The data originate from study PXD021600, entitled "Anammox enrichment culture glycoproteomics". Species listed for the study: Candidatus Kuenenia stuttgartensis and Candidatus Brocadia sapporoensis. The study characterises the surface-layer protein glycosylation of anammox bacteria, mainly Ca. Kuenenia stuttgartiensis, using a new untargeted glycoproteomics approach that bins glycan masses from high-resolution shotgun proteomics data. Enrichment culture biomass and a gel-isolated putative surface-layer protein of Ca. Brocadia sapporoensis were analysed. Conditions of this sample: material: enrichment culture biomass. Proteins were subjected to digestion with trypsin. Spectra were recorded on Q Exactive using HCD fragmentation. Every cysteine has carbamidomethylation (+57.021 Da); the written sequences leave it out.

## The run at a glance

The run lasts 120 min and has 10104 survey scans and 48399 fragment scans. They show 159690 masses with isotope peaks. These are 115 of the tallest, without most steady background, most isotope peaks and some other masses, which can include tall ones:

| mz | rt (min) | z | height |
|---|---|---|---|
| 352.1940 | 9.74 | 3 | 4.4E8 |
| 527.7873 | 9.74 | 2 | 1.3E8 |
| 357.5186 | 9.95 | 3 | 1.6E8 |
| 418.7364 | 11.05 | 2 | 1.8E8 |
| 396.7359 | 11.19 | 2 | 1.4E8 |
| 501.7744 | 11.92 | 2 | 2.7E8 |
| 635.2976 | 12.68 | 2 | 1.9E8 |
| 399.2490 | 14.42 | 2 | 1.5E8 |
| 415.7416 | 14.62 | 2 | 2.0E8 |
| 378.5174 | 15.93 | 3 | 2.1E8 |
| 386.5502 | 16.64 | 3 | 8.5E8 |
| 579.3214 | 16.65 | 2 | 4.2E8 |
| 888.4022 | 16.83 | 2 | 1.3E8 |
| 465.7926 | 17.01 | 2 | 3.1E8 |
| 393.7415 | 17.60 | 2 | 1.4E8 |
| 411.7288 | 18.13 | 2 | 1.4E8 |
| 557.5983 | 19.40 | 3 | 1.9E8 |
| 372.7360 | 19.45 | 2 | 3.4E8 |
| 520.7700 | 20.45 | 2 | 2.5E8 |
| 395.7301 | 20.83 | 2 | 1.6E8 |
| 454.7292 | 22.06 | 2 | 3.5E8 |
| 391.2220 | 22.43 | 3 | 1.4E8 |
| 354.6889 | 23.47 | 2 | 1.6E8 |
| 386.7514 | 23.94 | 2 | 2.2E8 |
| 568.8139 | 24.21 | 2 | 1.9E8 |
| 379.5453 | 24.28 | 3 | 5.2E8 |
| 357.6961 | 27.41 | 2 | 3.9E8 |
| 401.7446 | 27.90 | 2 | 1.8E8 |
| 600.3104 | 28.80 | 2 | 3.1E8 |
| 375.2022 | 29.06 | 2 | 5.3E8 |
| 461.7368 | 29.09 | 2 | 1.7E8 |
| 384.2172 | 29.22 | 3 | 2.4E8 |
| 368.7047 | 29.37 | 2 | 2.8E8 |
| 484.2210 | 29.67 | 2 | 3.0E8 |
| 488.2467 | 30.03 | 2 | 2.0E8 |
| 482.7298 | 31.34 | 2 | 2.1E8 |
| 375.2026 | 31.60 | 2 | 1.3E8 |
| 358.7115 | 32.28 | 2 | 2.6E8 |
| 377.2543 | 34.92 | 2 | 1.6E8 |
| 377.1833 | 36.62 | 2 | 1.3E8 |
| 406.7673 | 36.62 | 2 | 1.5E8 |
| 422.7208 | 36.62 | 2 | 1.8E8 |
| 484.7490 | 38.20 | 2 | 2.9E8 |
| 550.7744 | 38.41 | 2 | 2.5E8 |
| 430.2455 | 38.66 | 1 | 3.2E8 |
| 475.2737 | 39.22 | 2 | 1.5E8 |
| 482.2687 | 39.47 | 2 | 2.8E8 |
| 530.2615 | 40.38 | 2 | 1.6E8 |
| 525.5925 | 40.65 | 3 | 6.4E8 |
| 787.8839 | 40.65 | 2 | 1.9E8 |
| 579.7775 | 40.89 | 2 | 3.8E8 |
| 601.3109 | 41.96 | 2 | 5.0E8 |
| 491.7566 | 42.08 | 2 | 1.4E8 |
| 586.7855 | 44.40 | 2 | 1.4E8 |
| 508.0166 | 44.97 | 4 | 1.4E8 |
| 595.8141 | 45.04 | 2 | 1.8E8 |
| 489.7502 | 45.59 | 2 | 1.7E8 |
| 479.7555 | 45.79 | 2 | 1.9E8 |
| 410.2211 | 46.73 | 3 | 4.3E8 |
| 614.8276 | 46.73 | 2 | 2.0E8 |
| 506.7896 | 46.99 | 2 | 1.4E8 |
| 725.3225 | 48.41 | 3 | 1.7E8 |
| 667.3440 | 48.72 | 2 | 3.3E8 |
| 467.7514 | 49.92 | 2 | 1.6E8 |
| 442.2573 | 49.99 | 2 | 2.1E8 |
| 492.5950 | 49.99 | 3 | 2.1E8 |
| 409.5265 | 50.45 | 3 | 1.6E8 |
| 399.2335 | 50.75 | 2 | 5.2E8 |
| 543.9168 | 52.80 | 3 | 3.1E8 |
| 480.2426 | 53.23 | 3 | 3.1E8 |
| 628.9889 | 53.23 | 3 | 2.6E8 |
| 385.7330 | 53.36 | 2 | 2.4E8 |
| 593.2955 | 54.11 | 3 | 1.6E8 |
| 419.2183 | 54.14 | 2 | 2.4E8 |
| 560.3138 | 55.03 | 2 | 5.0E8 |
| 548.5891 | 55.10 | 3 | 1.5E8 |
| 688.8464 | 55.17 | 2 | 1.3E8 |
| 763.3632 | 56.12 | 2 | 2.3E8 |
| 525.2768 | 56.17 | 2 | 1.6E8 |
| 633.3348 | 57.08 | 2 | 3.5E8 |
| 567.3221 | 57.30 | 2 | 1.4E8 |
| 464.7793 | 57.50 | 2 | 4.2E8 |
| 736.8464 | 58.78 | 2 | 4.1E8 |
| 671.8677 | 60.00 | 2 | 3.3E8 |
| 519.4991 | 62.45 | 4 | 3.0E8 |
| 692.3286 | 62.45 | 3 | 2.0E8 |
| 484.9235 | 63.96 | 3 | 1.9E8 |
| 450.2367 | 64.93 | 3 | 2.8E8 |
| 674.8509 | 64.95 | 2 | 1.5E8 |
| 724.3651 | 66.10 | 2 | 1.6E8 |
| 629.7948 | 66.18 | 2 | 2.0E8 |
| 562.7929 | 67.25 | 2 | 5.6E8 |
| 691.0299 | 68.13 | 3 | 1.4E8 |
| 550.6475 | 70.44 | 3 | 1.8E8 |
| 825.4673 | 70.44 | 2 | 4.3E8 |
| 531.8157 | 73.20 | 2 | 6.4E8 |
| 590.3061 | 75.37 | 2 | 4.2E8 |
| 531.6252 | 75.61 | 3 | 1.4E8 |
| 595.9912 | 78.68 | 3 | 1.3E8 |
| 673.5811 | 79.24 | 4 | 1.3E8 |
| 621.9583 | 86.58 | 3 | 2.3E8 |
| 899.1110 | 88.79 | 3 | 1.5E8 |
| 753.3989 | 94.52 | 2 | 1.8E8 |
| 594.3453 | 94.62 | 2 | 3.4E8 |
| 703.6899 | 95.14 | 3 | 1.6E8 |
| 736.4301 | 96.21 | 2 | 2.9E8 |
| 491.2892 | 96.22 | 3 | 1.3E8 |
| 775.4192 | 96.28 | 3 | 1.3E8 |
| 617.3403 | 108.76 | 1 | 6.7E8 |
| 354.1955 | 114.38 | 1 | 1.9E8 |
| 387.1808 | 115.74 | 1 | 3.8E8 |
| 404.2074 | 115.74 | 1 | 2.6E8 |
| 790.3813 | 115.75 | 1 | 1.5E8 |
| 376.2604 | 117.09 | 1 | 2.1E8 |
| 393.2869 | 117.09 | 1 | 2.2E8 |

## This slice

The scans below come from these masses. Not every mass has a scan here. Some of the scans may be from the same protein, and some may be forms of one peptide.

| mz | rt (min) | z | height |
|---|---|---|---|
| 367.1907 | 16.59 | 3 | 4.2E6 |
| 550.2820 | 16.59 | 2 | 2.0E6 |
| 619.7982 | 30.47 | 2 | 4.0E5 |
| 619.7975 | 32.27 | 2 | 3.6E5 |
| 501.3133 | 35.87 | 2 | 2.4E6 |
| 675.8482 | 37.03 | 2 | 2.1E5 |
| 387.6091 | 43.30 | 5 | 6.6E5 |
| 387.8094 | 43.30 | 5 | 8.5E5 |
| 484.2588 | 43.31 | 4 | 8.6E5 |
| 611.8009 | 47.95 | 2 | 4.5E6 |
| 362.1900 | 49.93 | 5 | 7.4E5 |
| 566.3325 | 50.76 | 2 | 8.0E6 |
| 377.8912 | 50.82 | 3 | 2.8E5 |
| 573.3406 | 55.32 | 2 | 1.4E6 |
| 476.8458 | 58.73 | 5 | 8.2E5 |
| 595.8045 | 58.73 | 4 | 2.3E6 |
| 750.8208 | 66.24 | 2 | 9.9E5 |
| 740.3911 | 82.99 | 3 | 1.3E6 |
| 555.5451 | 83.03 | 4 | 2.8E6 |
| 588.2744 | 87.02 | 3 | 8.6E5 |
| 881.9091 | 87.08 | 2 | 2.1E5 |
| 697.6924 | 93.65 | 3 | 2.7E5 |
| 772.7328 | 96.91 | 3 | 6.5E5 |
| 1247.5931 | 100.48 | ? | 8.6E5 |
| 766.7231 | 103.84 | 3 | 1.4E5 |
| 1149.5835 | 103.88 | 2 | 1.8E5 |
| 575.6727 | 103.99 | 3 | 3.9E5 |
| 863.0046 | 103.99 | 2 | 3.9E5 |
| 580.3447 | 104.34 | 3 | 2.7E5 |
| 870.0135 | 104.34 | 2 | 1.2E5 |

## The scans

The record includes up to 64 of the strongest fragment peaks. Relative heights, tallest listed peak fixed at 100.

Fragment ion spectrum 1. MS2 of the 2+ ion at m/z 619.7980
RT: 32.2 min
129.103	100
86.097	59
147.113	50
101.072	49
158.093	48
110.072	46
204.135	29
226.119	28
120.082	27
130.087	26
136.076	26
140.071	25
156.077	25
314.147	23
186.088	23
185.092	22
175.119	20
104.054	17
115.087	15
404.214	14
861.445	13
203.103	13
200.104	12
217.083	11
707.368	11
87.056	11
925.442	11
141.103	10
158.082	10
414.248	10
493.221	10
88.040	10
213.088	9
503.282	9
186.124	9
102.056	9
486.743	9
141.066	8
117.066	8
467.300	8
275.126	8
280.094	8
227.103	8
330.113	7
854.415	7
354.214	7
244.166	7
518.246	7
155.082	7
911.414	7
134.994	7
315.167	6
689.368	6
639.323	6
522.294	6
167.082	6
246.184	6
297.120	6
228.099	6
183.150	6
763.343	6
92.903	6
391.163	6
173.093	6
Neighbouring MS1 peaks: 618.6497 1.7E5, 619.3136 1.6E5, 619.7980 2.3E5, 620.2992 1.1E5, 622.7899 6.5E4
Rank 1: NAQAM[Oxidation]ANEFVK
Certainty: secure
What each peak is: a1 at 87.056; immonium Q at 101.072; immonium E at 102.056; immonium M at 104.054; immonium F at 120.082; y1-H2O at 129.103; y1-NH3 at 130.087; y1 at 147.113; a2 at 158.093; b2 at 186.088; y2 at 246.184; b3-NH3 at 297.120; b3 at 314.147; internal-NEF at 391.163; y9-H2O++ at 518.246; y4 at 522.294; y6-H2O at 689.368; y6 at 707.368; y7 at 854.415; y8-CH4SO at 861.445; y8 at 925.442

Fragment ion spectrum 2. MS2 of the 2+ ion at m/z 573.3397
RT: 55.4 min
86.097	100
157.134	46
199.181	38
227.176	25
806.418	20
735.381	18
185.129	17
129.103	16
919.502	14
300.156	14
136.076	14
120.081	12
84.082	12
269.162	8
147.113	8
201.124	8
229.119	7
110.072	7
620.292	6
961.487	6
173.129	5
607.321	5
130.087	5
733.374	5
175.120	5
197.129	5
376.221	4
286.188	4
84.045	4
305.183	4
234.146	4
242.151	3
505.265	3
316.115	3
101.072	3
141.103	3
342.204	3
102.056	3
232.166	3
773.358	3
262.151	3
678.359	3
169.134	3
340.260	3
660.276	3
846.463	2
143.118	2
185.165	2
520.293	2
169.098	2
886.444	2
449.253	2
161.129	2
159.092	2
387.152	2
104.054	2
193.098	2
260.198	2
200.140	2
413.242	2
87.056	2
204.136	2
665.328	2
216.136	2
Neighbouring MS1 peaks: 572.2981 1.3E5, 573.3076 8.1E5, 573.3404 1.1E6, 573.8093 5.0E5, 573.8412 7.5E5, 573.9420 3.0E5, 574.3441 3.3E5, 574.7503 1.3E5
Rank 1: LIIAGASAYPR[Methyl]
Certainty: uncertain
What each peak is: immonium L/I at 86.097; immonium Y at 136.076; internal-IA-CO at 157.134; internal-IA at 185.129; a2 at 199.181; b2 at 227.176; internal-IAG at 242.151; y2-NH3 at 269.162; y2 at 286.188; b3 at 340.260; y3 at 449.253; y4 at 520.293; y5 at 607.321; y6 at 678.359; y7 at 735.381; y8 at 806.418; y9 at 919.502

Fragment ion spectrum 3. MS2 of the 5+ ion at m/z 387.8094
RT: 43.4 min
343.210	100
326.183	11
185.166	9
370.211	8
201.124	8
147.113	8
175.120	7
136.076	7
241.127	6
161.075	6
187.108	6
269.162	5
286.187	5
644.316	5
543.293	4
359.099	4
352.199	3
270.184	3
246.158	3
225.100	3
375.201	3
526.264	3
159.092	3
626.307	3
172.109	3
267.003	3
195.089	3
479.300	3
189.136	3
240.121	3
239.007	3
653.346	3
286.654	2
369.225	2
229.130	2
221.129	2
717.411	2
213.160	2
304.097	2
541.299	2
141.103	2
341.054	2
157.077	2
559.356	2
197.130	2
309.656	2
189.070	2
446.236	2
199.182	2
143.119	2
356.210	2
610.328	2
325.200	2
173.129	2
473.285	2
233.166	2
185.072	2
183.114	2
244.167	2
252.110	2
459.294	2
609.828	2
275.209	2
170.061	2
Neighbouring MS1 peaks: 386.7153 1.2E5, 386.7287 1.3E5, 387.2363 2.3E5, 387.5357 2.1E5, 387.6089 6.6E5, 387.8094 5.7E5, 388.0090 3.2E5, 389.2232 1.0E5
Rank 1: VLGMDLSHGGHLTHGFKK with an M+1 precursor
Certainty: probable
What each peak is: y1 at 147.113; a2 at 185.166; b2 at 213.160; b3 at 270.184; y2 at 275.209; y4 at 479.300; y10++ at 541.299; y11++ at 609.828; y11++ isotope at 610.328; y12++ at 653.346; y6 at 717.411

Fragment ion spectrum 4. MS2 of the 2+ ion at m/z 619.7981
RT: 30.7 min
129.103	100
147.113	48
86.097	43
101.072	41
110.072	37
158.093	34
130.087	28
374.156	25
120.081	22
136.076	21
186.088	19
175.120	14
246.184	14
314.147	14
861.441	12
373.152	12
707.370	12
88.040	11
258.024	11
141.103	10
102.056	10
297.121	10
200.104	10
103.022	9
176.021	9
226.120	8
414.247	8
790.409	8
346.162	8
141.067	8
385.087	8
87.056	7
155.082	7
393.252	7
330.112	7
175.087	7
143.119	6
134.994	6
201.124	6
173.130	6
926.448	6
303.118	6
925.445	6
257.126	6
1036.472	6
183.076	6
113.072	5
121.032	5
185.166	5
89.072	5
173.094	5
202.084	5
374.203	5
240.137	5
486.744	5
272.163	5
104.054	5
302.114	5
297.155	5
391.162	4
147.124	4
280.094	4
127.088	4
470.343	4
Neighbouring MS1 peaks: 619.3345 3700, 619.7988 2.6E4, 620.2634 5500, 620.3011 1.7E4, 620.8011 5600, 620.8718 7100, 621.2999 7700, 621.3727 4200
Same precursor as scan 1, but 2 min earlier. Shared peaks include scan 1's b2, b3, y1, y2, y6 and y8.
Rank 1: NAQAM[Oxidation]ANEFVK
Certainty: secure
What each peak is: a1 at 87.056; immonium Q at 101.072; immonium E at 102.056; immonium M at 104.054; immonium F at 120.081; y1-H2O at 129.103; y1-NH3 at 130.087; y1 at 147.113; a2 at 158.093; b2 at 186.088; y2 at 246.184; b3-NH3 at 297.121; b3 at 314.147; internal-NEF-H2O at 373.152; internal-NEF at 391.162; y3 at 393.252; y6 at 707.370; y7-CH4SO at 790.409; y8 at 925.445; y8 isotope at 926.448; y9-NH3 at 1036.472

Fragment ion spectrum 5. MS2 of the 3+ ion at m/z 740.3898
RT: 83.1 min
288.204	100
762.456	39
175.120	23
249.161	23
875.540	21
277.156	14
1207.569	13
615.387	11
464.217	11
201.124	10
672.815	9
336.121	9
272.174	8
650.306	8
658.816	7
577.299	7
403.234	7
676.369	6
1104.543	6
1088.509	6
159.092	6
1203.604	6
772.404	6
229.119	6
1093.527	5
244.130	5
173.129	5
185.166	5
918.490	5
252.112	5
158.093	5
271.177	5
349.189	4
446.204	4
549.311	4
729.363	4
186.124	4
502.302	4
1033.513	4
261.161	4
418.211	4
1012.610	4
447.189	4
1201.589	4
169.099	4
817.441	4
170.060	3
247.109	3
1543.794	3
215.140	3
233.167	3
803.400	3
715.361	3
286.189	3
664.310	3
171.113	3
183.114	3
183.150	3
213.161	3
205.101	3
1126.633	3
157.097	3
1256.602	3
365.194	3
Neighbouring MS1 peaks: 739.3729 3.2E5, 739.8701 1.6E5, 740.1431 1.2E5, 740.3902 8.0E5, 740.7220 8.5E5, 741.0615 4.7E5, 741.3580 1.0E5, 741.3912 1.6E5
Rank 1: KGYDIVSGGTDNHLFLVDLR
Certainty: secure
What each peak is: y1-NH3 at 158.093; b2-NH3 at 169.099; y1 at 175.120; internal-IV-CO at 185.166; b2 at 186.124; internal-DI-CO at 201.124; internal-IV at 213.161; internal-DI at 229.119; internal-LF-CO at 233.167; internal-VSG at 244.130; internal-NH at 252.112; internal-LF at 261.161; y2-NH3 at 271.177; y2 at 288.204; internal-GYD at 336.121; b3 at 349.189; internal-NHL at 365.194; y3 at 403.234; b4-H2O at 446.204; b4-NH3 at 447.189; b4 at 464.217; y4 at 502.302; b5 at 577.299; y5 at 615.387; b13-NH3++ at 664.310; b13++ at 672.815; b6 at 676.369; b14++ at 729.363; y6 at 762.456; y14++ at 772.404; b8-NH3 at 803.400; y7 at 875.540; y8 at 1012.610; b11 at 1093.527; y9 at 1126.633; b12 at 1207.569; y14 at 1543.794

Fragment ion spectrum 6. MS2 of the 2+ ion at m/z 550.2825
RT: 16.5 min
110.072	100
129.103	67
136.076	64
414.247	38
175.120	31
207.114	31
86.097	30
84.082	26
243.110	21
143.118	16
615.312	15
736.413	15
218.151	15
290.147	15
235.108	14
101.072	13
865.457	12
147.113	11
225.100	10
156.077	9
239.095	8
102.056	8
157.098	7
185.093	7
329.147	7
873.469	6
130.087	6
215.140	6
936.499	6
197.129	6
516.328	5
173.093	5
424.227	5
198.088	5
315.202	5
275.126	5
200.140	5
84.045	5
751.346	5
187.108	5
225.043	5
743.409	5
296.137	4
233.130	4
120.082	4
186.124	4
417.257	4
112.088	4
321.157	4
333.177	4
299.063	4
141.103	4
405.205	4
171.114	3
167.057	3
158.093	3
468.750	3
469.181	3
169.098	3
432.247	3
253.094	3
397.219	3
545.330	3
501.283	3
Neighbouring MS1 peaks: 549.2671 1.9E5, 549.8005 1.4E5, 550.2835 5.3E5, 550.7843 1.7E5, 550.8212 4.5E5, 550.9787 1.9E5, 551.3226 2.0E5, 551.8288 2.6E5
Rank 1: YAEGYVNKR
Certainty: secure
What each peak is: immonium E-H2O at 84.045; immonium K-NH3 at 84.082; immonium E at 102.056; immonium R-NH3 at 112.088; immonium Y at 136.076; y1-NH3 at 158.093; y1 at 175.120; a2 at 207.114; b2 at 235.108; y3 at 417.257; y7-H2O++ at 424.227; y8++ at 468.750; y4 at 516.328; y6 at 736.413; y7 at 865.457; y8 at 936.499
Looks chimeric with: VKDNVIVDAK [z=2] - y1 at 147.113; y2 at 218.151; y3 at 333.177; y4 at 432.247; y5 at 545.330; y8 at 873.469

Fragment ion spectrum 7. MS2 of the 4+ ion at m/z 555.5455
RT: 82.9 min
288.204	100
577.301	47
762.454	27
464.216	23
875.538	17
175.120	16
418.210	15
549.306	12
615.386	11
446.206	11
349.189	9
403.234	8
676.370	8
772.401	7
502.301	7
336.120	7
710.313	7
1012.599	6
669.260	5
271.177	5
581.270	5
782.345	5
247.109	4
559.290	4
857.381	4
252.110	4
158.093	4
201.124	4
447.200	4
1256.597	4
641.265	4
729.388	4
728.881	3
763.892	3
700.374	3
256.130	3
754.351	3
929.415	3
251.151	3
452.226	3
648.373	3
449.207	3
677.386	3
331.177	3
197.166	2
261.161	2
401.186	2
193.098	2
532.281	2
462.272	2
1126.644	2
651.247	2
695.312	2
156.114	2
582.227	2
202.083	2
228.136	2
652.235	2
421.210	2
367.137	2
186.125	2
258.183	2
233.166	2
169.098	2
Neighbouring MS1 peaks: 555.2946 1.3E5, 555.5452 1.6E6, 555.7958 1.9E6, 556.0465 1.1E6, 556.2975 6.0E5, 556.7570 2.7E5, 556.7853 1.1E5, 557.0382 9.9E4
Same neutral mass as scan 5, at another charge and at about the same time. Recurring here: that scan's y3, y4, y5, y6, y7, y8, y9 and y14++.
Rank 1: KGYDIVSGGTDNHLFLVDLR
Certainty: secure
What each peak is: y1-NH3 at 158.093; b2-NH3 at 169.098; y1 at 175.120; b2 at 186.125; internal-SGG at 202.083; internal-LF-CO at 233.166; internal-HL at 251.151; internal-NH at 252.110; internal-LF at 261.161; y2-NH3 at 271.177; y2 at 288.204; b3-H2O at 331.177; internal-GYD at 336.120; b3 at 349.189; internal-DNH at 367.137; y3 at 403.234; b4-H2O at 446.206; internal-GYDI at 449.207; b4 at 464.216; y4 at 502.301; a5 at 549.306; b5-H2O at 559.290; b5 at 577.301; y5 at 615.386; a6 at 648.373; b6 at 676.370; y12++ at 700.374; y13++ at 728.881; y13++ isotope at 729.388; y6 at 762.454; y14-NH3++ at 763.892; y14++ at 772.401; y7 at 875.538; y8 at 1012.599; y9 at 1126.644

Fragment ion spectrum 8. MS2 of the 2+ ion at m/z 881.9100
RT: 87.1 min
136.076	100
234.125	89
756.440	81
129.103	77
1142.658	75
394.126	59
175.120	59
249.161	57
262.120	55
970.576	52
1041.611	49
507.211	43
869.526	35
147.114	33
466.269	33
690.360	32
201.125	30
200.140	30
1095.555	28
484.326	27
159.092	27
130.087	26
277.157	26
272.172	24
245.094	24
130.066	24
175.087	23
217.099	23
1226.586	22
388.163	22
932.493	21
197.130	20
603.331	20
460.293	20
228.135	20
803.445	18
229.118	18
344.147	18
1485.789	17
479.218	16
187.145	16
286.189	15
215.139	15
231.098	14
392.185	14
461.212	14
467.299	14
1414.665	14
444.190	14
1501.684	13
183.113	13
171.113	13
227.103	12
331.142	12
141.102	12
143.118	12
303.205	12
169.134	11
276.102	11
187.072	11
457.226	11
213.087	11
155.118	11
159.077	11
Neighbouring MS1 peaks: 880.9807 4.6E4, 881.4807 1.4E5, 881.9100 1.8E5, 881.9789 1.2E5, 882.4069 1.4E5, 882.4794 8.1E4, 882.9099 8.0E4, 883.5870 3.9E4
Rank 1: NFSGMMYEISHYGVK
Certainty: probable
What each peak is: y1-H2O at 129.103; y1-NH3 at 130.087; immonium Y at 136.076; y1 at 147.114; a2 at 234.125; b2-NH3 at 245.094; b2 at 262.120; internal-SGM at 276.102; y3 at 303.205; b3-H2O at 331.142; b4-H2O at 388.163; internal-HYGV at 457.226; y4 at 466.269; y5 at 603.331; y6 at 690.360; y7 at 803.445; y8 at 932.493; y9 at 1095.555; y10 at 1226.586; y12 at 1414.665; y13 at 1501.684
Looks chimeric with: IYDDITATIGNTPLVR [z=2] - y1 at 175.120; b2 at 277.157; b3 at 392.185; y4 at 484.326; b4 at 507.211; y7 at 756.440; y8 at 869.526; y9 at 970.576; y10 at 1041.611; y11 at 1142.658

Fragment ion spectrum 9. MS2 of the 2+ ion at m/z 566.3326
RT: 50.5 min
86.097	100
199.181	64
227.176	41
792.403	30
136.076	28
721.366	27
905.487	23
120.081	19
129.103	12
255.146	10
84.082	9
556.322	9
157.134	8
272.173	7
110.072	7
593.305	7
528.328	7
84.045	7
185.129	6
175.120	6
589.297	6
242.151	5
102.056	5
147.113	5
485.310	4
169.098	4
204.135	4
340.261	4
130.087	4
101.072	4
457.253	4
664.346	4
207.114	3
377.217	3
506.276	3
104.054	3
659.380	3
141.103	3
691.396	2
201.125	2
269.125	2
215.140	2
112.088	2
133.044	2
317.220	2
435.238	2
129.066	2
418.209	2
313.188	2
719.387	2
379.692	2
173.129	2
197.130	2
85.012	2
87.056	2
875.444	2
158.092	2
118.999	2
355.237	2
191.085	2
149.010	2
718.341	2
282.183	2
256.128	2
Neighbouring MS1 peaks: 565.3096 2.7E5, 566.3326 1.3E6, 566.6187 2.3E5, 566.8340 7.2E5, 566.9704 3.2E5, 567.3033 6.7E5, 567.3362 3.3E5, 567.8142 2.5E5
Rank 1: LIIAGASAYPR
Certainty: secure
What each peak is: immonium L/I at 86.097; internal-AG-CO at 101.072; immonium R-NH3 at 112.088; internal-AG at 129.066; immonium Y at 136.076; internal-IA-CO at 157.134; y1-NH3 at 158.092; y1 at 175.120; internal-IA at 185.129; a2 at 199.181; b2 at 227.176; internal-IAG at 242.151; y2-NH3 at 255.146; y2 at 272.173; internal-IAGA at 313.188; b3 at 340.261; internal-IIAG at 355.237; y3-NH3 at 418.209; y3 at 435.238; y4 at 506.276; y5 at 593.305; y6 at 664.346; y7 at 721.366; y8 at 792.403; y9 at 905.487

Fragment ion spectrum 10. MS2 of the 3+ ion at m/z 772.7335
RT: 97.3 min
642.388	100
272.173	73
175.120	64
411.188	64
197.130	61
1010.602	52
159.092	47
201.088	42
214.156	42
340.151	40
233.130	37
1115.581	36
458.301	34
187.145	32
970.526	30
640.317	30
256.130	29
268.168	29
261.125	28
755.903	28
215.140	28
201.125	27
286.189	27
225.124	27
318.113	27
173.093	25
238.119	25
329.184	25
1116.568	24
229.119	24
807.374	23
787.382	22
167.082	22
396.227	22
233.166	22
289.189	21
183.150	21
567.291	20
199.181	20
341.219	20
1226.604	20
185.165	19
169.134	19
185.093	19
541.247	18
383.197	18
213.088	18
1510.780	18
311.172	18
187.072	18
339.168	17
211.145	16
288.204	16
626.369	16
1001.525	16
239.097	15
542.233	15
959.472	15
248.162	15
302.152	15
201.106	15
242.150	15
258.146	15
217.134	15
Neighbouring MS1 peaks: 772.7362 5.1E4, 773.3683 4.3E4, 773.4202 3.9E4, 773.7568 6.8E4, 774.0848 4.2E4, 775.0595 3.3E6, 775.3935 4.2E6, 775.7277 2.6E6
Rank 1: QIDAMVFPGIQGGPFMHSIAAK with an M+1 precursor
Certainty: probable
What each peak is: y2-NH3 at 201.125; a2 at 214.156; b2-NH3 at 225.124; b2 at 242.150; internal-PGI at 268.168; y3 at 289.189; internal-FPG at 302.152; internal-DAM at 318.113; a3 at 329.184; b3-H2O at 339.168; b3-NH3 at 340.151; internal-PGIQ at 396.227; b4-NH3 at 411.188; b5-H2O at 541.247; b5-NH3 at 542.233; y6 at 626.369; b6-H2O at 640.317; y15++ at 755.903; b7-H2O at 787.382; b9 at 959.472; y9 at 1001.525; y11 at 1115.581; y12-NH3 at 1226.604; y15 at 1510.780

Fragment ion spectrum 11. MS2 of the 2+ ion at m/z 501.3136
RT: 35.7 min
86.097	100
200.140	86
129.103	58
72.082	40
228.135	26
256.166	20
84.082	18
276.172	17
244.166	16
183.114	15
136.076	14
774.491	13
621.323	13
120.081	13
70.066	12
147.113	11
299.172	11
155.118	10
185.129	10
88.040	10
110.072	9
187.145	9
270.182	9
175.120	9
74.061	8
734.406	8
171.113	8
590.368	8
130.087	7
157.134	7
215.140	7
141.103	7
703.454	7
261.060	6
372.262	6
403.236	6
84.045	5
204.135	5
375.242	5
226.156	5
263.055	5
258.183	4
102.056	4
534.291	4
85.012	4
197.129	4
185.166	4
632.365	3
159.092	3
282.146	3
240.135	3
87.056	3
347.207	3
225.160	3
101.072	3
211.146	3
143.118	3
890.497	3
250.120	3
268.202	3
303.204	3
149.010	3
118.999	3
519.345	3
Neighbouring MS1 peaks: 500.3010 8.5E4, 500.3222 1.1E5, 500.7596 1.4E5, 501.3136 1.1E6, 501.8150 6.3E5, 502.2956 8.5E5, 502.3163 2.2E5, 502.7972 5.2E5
Rank 1: NIALAFKPK
Certainty: secure
What each peak is: immonium P at 70.066; immonium K-NH3 at 84.082; immonium L/I at 86.097; a1 at 87.056; immonium F at 120.081; y1-H2O at 129.103; y1-NH3 at 130.087; y1 at 147.113; internal-IA-CO at 157.134; internal-IA at 185.129; a2 at 200.140; y2-H2O at 226.156; b2 at 228.135; y2 at 244.166; internal-ALA at 256.166; internal-FK at 276.172; b3-NH3 at 282.146; b3 at 299.172; internal-AFK at 347.207; y3 at 372.262; internal-ALAF at 403.236; y5 at 590.368; y6 at 703.454; y7 at 774.491
Looks chimeric with: LGVLSGSSVGK [z=2] - b2 at 171.113; y2 at 204.135; b3 at 270.182; y3 at 303.204; y6 at 534.291; y7 at 621.323; y8 at 734.406; y10 at 890.497

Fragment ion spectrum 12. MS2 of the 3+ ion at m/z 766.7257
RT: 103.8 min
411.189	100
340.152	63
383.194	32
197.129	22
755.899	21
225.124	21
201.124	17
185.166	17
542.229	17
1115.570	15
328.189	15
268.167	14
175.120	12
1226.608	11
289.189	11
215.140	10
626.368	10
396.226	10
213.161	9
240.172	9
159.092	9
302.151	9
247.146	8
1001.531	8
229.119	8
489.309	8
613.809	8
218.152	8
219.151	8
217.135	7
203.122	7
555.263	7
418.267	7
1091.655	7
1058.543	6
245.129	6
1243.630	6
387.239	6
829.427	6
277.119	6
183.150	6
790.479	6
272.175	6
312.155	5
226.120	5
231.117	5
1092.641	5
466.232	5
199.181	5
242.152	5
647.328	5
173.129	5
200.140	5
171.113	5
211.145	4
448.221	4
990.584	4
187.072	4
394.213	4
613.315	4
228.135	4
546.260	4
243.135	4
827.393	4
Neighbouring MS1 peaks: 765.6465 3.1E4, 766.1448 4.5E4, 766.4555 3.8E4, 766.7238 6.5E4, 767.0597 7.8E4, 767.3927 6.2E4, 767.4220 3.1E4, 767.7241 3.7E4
Rank 1: [Gln->pyro-Glu]-QIDAMVFPGIQGGPFMHSIAAK
Certainty: secure
What each peak is: internal-GI at 171.113; internal-DA at 187.072; a2 at 197.129; y2-H2O at 200.140; y2-NH3 at 201.124; internal-MV-CO at 203.122; internal-FP-CO at 217.135; y2 at 218.152; internal-VF-CO at 219.151; b2 at 225.124; internal-ID at 229.119; internal-MV at 231.117; internal-IQ at 242.152; internal-FP at 245.129; internal-VF at 247.146; internal-PGI at 268.167; y3 at 289.189; internal-FPG at 302.151; a3 at 312.155; b3 at 340.152; a4 at 383.194; internal-PGIQ at 396.226; b4 at 411.189; y5 at 489.309; b5 at 542.229; y12-H2O++ at 613.315; y12-NH3++ at 613.809; y6 at 626.368; y15++ at 755.899; y16++ at 829.427; y9 at 1001.531; y10 at 1058.543; y11 at 1115.570; y12-NH3 at 1226.608; y12 at 1243.630

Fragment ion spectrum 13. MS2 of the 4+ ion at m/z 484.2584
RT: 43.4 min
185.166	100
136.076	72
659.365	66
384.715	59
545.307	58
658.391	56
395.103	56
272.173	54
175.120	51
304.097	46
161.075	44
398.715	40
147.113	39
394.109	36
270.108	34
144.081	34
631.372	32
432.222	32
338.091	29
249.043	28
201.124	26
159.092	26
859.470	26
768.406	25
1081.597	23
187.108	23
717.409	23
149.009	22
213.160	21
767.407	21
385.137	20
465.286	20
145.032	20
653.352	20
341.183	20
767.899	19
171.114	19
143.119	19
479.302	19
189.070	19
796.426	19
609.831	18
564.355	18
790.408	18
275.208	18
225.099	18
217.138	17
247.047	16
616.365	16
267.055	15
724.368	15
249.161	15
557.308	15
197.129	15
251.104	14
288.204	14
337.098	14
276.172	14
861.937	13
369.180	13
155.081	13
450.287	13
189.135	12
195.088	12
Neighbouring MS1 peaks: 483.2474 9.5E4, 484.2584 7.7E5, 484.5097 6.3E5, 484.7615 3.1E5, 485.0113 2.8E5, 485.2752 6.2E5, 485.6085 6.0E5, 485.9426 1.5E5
Rank 1: VLGMDLSHGGHLTHGFKK
Certainty: secure
What each peak is: y1 at 147.113; a2 at 185.166; b2 at 213.160; y2 at 275.208; y4 at 479.302; y11++ at 609.831; y5 at 616.365; y12++ at 653.352; y6 at 717.409; y14++ at 767.407; y10 at 1081.597

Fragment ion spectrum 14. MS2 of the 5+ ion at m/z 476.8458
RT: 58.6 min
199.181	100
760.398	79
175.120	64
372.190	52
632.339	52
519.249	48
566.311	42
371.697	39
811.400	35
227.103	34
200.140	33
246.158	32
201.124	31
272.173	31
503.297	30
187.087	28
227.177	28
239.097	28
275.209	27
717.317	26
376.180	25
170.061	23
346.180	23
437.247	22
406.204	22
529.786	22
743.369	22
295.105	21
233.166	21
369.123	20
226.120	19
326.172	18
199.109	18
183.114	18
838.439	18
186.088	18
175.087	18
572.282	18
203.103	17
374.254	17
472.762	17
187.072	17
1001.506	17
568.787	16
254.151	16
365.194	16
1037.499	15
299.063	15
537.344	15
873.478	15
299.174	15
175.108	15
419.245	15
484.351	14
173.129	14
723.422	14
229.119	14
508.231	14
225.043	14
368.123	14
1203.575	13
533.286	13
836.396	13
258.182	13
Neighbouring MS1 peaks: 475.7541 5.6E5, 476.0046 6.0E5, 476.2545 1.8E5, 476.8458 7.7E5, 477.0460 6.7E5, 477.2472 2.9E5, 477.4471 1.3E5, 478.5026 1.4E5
Rank 1: TTLKHDDPEVWNAIQEEAKR
Certainty: secure
What each peak is: a2 at 175.108; y1 at 175.120; b2 at 203.103; internal-NAI at 299.174; internal-PEV at 326.172; internal-HDD at 368.123; y6-H2O++ at 371.697; y6-NH3++ at 372.190; y3 at 374.254; b7++ at 406.204; y7++ at 437.247; y8++ at 472.762; y4 at 503.297; b9++ at 519.249; y9++ at 529.786; b10++ at 568.787; y5 at 632.339; y6-NH3 at 743.369; y6 at 760.398; b7 at 811.400; y7 at 873.478; b9 at 1037.499

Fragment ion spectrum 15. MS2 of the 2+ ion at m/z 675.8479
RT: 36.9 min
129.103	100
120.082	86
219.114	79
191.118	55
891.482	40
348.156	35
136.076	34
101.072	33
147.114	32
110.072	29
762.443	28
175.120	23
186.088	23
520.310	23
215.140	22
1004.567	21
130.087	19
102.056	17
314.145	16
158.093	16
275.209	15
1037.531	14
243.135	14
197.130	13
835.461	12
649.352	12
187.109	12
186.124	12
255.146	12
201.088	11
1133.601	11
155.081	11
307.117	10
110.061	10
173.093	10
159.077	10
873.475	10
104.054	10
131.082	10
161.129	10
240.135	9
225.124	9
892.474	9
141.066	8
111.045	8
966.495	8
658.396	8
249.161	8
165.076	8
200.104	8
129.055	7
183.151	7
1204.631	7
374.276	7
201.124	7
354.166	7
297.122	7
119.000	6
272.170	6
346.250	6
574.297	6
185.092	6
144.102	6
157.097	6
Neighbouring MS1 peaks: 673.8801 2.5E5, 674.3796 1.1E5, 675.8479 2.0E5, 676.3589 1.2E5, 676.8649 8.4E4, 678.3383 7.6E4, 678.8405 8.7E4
Relative to scan 4, this peptide measures about 112.10 Da heavier. Shared peaks include that scan's b2, b3 and y1. Moved by the same mass: scan 4's y8 to 1037.531 (y9 here).
Rank 1: NAQAMANEFVKK
Certainty: secure
What each peak is: immonium Q at 101.072; immonium E at 102.056; immonium M at 104.054; immonium F at 120.082; y1-H2O at 129.103; y1-NH3 at 130.087; y1 at 147.114; a2 at 158.093; b2 at 186.088; y2 at 275.209; b3-NH3 at 297.122; b3 at 314.145; y3 at 374.276; y10-H2O++ at 574.297; y7 at 835.461; y8 at 966.495; y9 at 1037.531

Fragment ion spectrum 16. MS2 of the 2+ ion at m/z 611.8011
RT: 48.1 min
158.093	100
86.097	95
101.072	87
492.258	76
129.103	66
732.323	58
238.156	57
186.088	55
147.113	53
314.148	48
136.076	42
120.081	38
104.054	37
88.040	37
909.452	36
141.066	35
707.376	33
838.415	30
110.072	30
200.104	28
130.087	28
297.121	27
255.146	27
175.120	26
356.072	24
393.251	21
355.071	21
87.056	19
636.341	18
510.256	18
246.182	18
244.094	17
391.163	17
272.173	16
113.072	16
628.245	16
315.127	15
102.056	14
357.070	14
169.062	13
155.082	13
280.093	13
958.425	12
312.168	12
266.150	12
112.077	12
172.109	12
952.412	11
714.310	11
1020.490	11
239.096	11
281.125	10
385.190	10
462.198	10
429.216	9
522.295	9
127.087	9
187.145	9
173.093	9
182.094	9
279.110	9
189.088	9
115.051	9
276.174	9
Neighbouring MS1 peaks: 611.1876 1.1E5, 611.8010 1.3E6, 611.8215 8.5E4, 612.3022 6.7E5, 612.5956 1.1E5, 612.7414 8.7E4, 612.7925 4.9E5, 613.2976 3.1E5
Compared with scan 1, this peptide measures about 15.99 Da lighter. Shared peaks include scan 1's b2, b3, y1, y2, y4 and y6. Shifted by that mass: that scan's y7 to 838.415, y8 to 909.452.
Rank 1: NAQAMANEFVK
Certainty: secure
What each peak is: a1 at 87.056; immonium Q at 101.072; immonium E at 102.056; immonium M at 104.054; immonium F at 120.081; y1-H2O at 129.103; y1-NH3 at 130.087; y1 at 147.113; a2 at 158.093; b2-NH3 at 169.062; b2 at 186.088; y2 at 246.182; b3-NH3 at 297.121; b3 at 314.148; internal-NEF at 391.163; y3 at 393.251; internal-ANEF at 462.198; y9-H2O++ at 510.256; y4 at 522.295; y5 at 636.341; y6 at 707.376; y7 at 838.415; y8 at 909.452; y9-NH3 at 1020.490

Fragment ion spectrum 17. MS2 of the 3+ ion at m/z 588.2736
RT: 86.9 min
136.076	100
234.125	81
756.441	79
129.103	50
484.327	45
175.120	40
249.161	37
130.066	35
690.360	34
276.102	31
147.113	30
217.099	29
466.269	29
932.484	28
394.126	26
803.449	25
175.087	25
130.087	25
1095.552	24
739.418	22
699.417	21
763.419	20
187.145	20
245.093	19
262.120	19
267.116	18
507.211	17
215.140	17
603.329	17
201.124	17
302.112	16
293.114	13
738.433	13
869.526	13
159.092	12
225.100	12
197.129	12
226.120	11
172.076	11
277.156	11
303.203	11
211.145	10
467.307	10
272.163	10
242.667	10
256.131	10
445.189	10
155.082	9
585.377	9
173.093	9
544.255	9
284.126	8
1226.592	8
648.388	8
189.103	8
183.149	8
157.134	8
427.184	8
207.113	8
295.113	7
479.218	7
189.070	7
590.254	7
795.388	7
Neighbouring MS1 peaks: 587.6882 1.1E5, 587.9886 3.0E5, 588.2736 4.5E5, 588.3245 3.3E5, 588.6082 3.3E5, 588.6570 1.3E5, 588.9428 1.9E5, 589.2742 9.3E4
The same neutral mass as scan 8, at another charge and at about the same time. The peaks in common include scan 8's y3, y4, y5, y6, y7, y8, y9 and y10.
Rank 1: NFSGMMYEISHYGVK
Certainty: secure
What each peak is: y1-H2O at 129.103; y1-NH3 at 130.087; immonium Y at 136.076; y1 at 147.113; a2 at 234.125; b2-NH3 at 245.093; b2 at 262.120; internal-SGM at 276.102; y3 at 303.203; y4 at 466.269; y5 at 603.329; y6 at 690.360; y7 at 803.449; y8 at 932.484; y9 at 1095.552; y10 at 1226.592

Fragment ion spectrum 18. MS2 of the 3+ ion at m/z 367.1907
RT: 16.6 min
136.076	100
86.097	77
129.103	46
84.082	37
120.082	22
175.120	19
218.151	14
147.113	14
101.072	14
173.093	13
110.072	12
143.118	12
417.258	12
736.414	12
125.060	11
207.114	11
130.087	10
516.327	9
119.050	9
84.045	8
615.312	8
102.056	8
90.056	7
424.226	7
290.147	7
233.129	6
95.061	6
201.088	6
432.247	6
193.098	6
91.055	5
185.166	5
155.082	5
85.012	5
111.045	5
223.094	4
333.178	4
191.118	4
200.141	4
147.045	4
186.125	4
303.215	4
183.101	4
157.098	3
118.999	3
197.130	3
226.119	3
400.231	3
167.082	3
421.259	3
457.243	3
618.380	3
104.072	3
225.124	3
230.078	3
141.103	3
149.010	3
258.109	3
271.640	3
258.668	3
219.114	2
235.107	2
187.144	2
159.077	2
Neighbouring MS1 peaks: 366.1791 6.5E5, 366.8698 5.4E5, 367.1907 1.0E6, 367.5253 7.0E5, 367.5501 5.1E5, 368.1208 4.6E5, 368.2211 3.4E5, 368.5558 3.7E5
The same neutral mass as scan 6, in a different charge state and at about the same time. The peaks in common include scan 6's b2, y1, y3, y4 and y6.
Rank 1: YAEGYVNKR
Certainty: secure
What each peak is: immonium E-H2O at 84.045; immonium K-NH3 at 84.082; immonium E at 102.056; immonium Y at 136.076; y1 at 175.120; a2 at 207.114; b2 at 235.107; internal-AEG at 258.109; y4++ at 258.668; y2 at 303.215; y3-NH3 at 400.231; y3 at 417.258; y7-H2O++ at 424.226; y4 at 516.327; y6 at 736.414

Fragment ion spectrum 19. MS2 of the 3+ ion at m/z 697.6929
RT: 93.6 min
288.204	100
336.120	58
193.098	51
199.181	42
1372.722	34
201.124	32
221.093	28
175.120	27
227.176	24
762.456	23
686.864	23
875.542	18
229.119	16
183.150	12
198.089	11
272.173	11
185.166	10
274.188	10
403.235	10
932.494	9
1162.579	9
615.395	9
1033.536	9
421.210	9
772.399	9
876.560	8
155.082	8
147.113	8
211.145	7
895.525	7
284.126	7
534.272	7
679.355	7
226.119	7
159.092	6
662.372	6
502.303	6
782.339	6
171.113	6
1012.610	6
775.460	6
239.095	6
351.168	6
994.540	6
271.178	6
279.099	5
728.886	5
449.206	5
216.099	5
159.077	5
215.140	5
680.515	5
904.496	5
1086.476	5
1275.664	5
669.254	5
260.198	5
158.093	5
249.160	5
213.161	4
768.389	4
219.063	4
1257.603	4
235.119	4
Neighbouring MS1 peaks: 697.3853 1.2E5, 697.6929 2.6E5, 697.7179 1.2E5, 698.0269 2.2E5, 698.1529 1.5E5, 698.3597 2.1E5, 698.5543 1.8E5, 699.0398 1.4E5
Against scan 5, the neutral mass is about 128.09 Da lighter. Recurring here: that scan's y1, y2, y3, y4, y6, y7, y8 and y14++. Shifted by that mass: scan 5's b3 to 221.093 (b2 here), b4 to 336.120 (b3 here), b5 to 449.206 (b4 here).
Rank 1: GYDIVSGGTDNHLFLVDLR
Certainty: secure
What each peak is: y1-NH3 at 158.093; internal-GT at 159.077; y1 at 175.120; internal-IV-CO at 185.166; a2 at 193.098; internal-GGT-H2O at 198.089; internal-DI-CO at 201.124; internal-IV at 213.161; internal-GGT at 216.099; b2 at 221.093; internal-DI at 229.119; y2-NH3 at 271.178; internal-YD at 279.099; y2 at 288.204; b3 at 336.120; y3 at 403.235; a4 at 421.210; b4 at 449.206; y4 at 502.303; y13++ at 728.886; y6 at 762.456; y14++ at 772.399; y7 at 875.542; y8 at 1012.610

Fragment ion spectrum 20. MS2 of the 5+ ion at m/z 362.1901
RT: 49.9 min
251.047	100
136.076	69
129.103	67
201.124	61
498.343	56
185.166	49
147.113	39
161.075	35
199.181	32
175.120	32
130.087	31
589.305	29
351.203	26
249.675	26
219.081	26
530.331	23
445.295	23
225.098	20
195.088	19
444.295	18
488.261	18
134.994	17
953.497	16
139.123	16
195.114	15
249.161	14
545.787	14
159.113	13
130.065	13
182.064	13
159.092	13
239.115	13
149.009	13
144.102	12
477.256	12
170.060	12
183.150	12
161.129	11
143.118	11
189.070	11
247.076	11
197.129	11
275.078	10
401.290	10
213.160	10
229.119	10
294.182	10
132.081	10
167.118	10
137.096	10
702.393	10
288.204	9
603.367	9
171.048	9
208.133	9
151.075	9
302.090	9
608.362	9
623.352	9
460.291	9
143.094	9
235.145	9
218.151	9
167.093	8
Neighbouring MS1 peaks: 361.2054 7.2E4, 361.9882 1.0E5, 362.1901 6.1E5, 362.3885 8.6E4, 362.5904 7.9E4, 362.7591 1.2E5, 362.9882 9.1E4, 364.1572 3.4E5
Rank 1: VLGMDLSHGGHLTHGFK with an M+1 precursor
Certainty: secure
What each peak is: y1-H2O at 129.103; y1-NH3 at 130.087; y1 at 147.113; a2 at 185.166; b2 at 213.160; y2 at 294.182; y3 at 351.203; y9++ at 477.256; y4 at 488.261; y10++ at 545.787; y5 at 589.305; y6 at 702.393; y9 at 953.497

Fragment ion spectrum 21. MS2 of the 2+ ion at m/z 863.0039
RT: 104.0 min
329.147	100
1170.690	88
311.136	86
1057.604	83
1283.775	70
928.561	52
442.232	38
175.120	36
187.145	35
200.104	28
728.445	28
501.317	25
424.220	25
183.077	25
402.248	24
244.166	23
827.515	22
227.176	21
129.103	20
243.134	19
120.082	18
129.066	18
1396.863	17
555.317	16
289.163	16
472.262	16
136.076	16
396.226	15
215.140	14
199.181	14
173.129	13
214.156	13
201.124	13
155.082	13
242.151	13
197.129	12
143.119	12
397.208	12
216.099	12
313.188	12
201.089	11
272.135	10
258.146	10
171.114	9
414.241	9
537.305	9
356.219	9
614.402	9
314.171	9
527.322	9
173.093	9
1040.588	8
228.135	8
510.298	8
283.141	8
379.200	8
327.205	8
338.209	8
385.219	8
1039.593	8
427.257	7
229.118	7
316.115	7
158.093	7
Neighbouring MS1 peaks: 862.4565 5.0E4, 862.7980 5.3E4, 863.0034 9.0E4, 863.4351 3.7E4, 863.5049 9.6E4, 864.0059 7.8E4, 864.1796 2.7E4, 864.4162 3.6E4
Rank 1: EAQILLETVNIVLNR
Certainty: secure
What each peak is: y1-NH3 at 158.093; a2 at 173.093; internal-TV-CO at 173.129; y1 at 175.120; b2-H2O at 183.077; internal-IL-CO at 199.181; internal-AQ at 200.104; b2 at 201.089; internal-TV at 201.124; internal-QI-CO at 214.156; internal-LE-CO at 215.140; internal-IL at 227.176; internal-NI at 228.135; internal-QI at 242.151; internal-LE at 243.134; y2-NH3 at 272.135; y2 at 289.163; b3-H2O at 311.136; internal-AQI at 313.188; internal-VNI at 327.205; b3 at 329.147; internal-LLE-H2O at 338.209; internal-LLE at 356.219; y3-NH3 at 385.219; y3 at 402.248; b4-H2O at 424.220; b4 at 442.232; y4 at 501.317; a5 at 527.322; b5-H2O at 537.305; b5 at 555.317; y5 at 614.402; y6 at 728.445; y7 at 827.515; y8 at 928.561; y9-H2O at 1039.593; y9-NH3 at 1040.588; y9 at 1057.604; y10 at 1170.690; y11 at 1283.775; y12 at 1396.863

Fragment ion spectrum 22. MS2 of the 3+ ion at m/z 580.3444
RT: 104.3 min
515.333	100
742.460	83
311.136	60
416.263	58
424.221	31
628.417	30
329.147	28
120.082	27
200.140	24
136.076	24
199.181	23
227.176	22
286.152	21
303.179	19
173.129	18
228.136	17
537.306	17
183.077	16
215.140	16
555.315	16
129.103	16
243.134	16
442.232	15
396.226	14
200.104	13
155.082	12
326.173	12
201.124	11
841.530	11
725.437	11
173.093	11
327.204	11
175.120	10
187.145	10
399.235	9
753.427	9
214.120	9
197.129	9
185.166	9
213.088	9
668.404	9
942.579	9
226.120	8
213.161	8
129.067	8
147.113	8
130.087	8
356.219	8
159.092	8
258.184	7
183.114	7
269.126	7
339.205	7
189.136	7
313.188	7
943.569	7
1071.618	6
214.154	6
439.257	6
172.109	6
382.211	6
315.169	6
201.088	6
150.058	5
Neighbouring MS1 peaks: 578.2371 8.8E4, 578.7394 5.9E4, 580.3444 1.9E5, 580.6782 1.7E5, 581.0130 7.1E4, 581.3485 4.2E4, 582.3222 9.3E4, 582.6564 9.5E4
Compared with scan 21, the neutral mass is about 14.02 Da heavier. Recurring here: that scan's b2, b3, b4 and b5. Shifted by that mass: scan 21's y1 to 189.136, y2 to 303.179, y3 to 416.263, y4 to 515.333, y5 to 628.417.
Rank 1: EAQILLETVNIVLNR[Methyl]
Certainty: probable
What each peak is: y1-NH3 at 172.109; a2 at 173.093; internal-TV-CO at 173.129; b2-H2O at 183.077; internal-TV-H2O at 183.114; internal-IV-CO at 185.166; y1 at 189.136; internal-IL-CO at 199.181; internal-AQ at 200.104; internal-NI-CO at 200.140; b2 at 201.088; internal-TV at 201.124; internal-IV at 213.161; internal-VN at 214.120; internal-LE-CO at 215.140; internal-IL at 227.176; internal-NI at 228.136; internal-LE at 243.134; y2-NH3 at 286.152; y2 at 303.179; b3-H2O at 311.136; internal-AQI at 313.188; internal-TVN at 315.169; internal-VNI at 327.204; b3 at 329.147; internal-LLE at 356.219; y3-NH3 at 399.235; y3 at 416.263; b4-H2O at 424.221; b4 at 442.232; y4 at 515.333; b5-H2O at 537.306; b5 at 555.315; y5 at 628.417; b6 at 668.404; y6-NH3 at 725.437; y6 at 742.460; y7 at 841.530; y8 at 942.579; y9 at 1071.618

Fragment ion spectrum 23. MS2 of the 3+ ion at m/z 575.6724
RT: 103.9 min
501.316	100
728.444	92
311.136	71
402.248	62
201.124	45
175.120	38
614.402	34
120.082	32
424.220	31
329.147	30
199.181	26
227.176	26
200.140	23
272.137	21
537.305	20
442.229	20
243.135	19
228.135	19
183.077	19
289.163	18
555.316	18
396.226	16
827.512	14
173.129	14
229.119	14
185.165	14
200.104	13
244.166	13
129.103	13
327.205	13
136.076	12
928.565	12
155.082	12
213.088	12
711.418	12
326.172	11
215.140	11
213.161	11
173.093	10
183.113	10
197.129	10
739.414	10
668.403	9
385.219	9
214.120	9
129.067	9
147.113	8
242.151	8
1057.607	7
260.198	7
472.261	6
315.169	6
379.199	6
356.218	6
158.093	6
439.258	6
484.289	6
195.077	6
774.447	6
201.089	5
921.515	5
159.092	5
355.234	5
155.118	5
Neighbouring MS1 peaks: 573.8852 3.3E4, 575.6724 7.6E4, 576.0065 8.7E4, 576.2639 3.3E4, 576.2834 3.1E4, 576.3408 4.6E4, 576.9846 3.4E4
The same neutral mass as scan 21, in a different charge state and at about the same time. Shared peaks include scan 21's y2, y3, y4, y5, y6, y7, y8 and y9.
Rank 1: EAQILLETVNIVLNR
Certainty: secure
What each peak is: y1-NH3 at 158.093; a2 at 173.093; internal-TV-CO at 173.129; y1 at 175.120; b2-H2O at 183.077; internal-TV-H2O at 183.113; internal-IV-CO at 185.165; internal-IL-CO at 199.181; internal-AQ at 200.104; internal-NI-CO at 200.140; b2 at 201.089; internal-TV at 201.124; internal-IV at 213.161; internal-VN at 214.120; internal-LE-CO at 215.140; internal-IL at 227.176; internal-NI at 228.135; internal-QI at 242.151; internal-LE at 243.135; y2-NH3 at 272.137; y2 at 289.163; b3-H2O at 311.136; internal-TVN at 315.169; internal-VNI at 327.205; b3 at 329.147; internal-QIL at 355.234; internal-LLE at 356.218; y3-NH3 at 385.219; y3 at 402.248; b4-H2O at 424.220; b4 at 442.229; y4-NH3 at 484.289; y4 at 501.316; b5-H2O at 537.305; b5 at 555.316; y5 at 614.402; b6 at 668.403; y6-NH3 at 711.418; y6 at 728.444; y7 at 827.512; y8 at 928.565; y9 at 1057.607

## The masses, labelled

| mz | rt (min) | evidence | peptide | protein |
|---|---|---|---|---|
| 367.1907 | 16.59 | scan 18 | YAEGYVNKR | glyA |
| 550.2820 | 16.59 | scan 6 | YAEGYVNKR | glyA |
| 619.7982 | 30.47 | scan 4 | NAQAM[Oxidation]ANEFVK | glyA |
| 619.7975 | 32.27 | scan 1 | NAQAM[Oxidation]ANEFVK | glyA |
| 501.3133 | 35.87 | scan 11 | NIALAFKPK | glyA |
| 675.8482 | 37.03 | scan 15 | NAQAMANEFVKK | glyA |
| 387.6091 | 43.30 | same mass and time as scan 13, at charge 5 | VLGMDLSHGGHLTHGFKK | glyA |
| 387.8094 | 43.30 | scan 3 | VLGMDLSHGGHLTHGFKK with an M+1 precursor | glyA |
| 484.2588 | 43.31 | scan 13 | VLGMDLSHGGHLTHGFKK | glyA |
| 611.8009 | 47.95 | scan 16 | NAQAMANEFVK | glyA |
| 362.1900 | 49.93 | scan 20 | VLGMDLSHGGHLTHGFK with an M+1 precursor | glyA |
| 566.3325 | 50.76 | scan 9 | LIIAGASAYPR | glyA |
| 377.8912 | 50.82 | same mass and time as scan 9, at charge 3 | LIIAGASAYPR | glyA |
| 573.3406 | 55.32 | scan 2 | LIIAGASAYPR[Methyl] (uncertain) | glyA, if the peptide is right |
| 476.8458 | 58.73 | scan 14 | TTLKHDDPEVWNAIQEEAKR | glyA |
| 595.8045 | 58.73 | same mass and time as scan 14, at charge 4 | TTLKHDDPEVWNAIQEEAKR | glyA |
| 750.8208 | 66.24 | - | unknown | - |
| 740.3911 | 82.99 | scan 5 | KGYDIVSGGTDNHLFLVDLR | glyA |
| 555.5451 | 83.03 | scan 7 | KGYDIVSGGTDNHLFLVDLR | glyA |
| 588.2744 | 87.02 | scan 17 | NFSGMMYEISHYGVK | glyA |
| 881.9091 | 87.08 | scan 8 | NFSGMMYEISHYGVK | glyA |
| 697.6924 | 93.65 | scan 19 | GYDIVSGGTDNHLFLVDLR | glyA |
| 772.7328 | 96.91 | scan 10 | QIDAMVFPGIQGGPFMHSIAAK with an M+1 precursor | glyA |
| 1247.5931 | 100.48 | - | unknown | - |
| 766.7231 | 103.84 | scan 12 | [Gln->pyro-Glu]-QIDAMVFPGIQGGPFMHSIAAK | glyA |
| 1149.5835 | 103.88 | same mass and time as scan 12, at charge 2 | [Gln->pyro-Glu]-QIDAMVFPGIQGGPFMHSIAAK | glyA |
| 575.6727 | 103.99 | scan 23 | EAQILLETVNIVLNR | glyA |
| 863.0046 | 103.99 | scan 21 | EAQILLETVNIVLNR | glyA |
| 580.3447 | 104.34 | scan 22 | EAQILLETVNIVLNR[Methyl] | glyA |
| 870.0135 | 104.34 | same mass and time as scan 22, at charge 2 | EAQILLETVNIVLNR[Methyl] | glyA |

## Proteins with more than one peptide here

- Scans 1, 3, 4, 5, 6, 7, 8, 9, 10, 11, 12, 13, 14, 15, 16, 17, 18, 19, 20, 21, 22 and 23: 13 peptides of Serine hydroxymethyltransferase (glyA, A0A2C9CE24, Kuenenia stuttgartiensis). These scans cover residues 2-21, 51-59, 112-144, 157-176, 245-266, 288-318 and 326-340 of its 419 residues. Scan 2 may belong here too.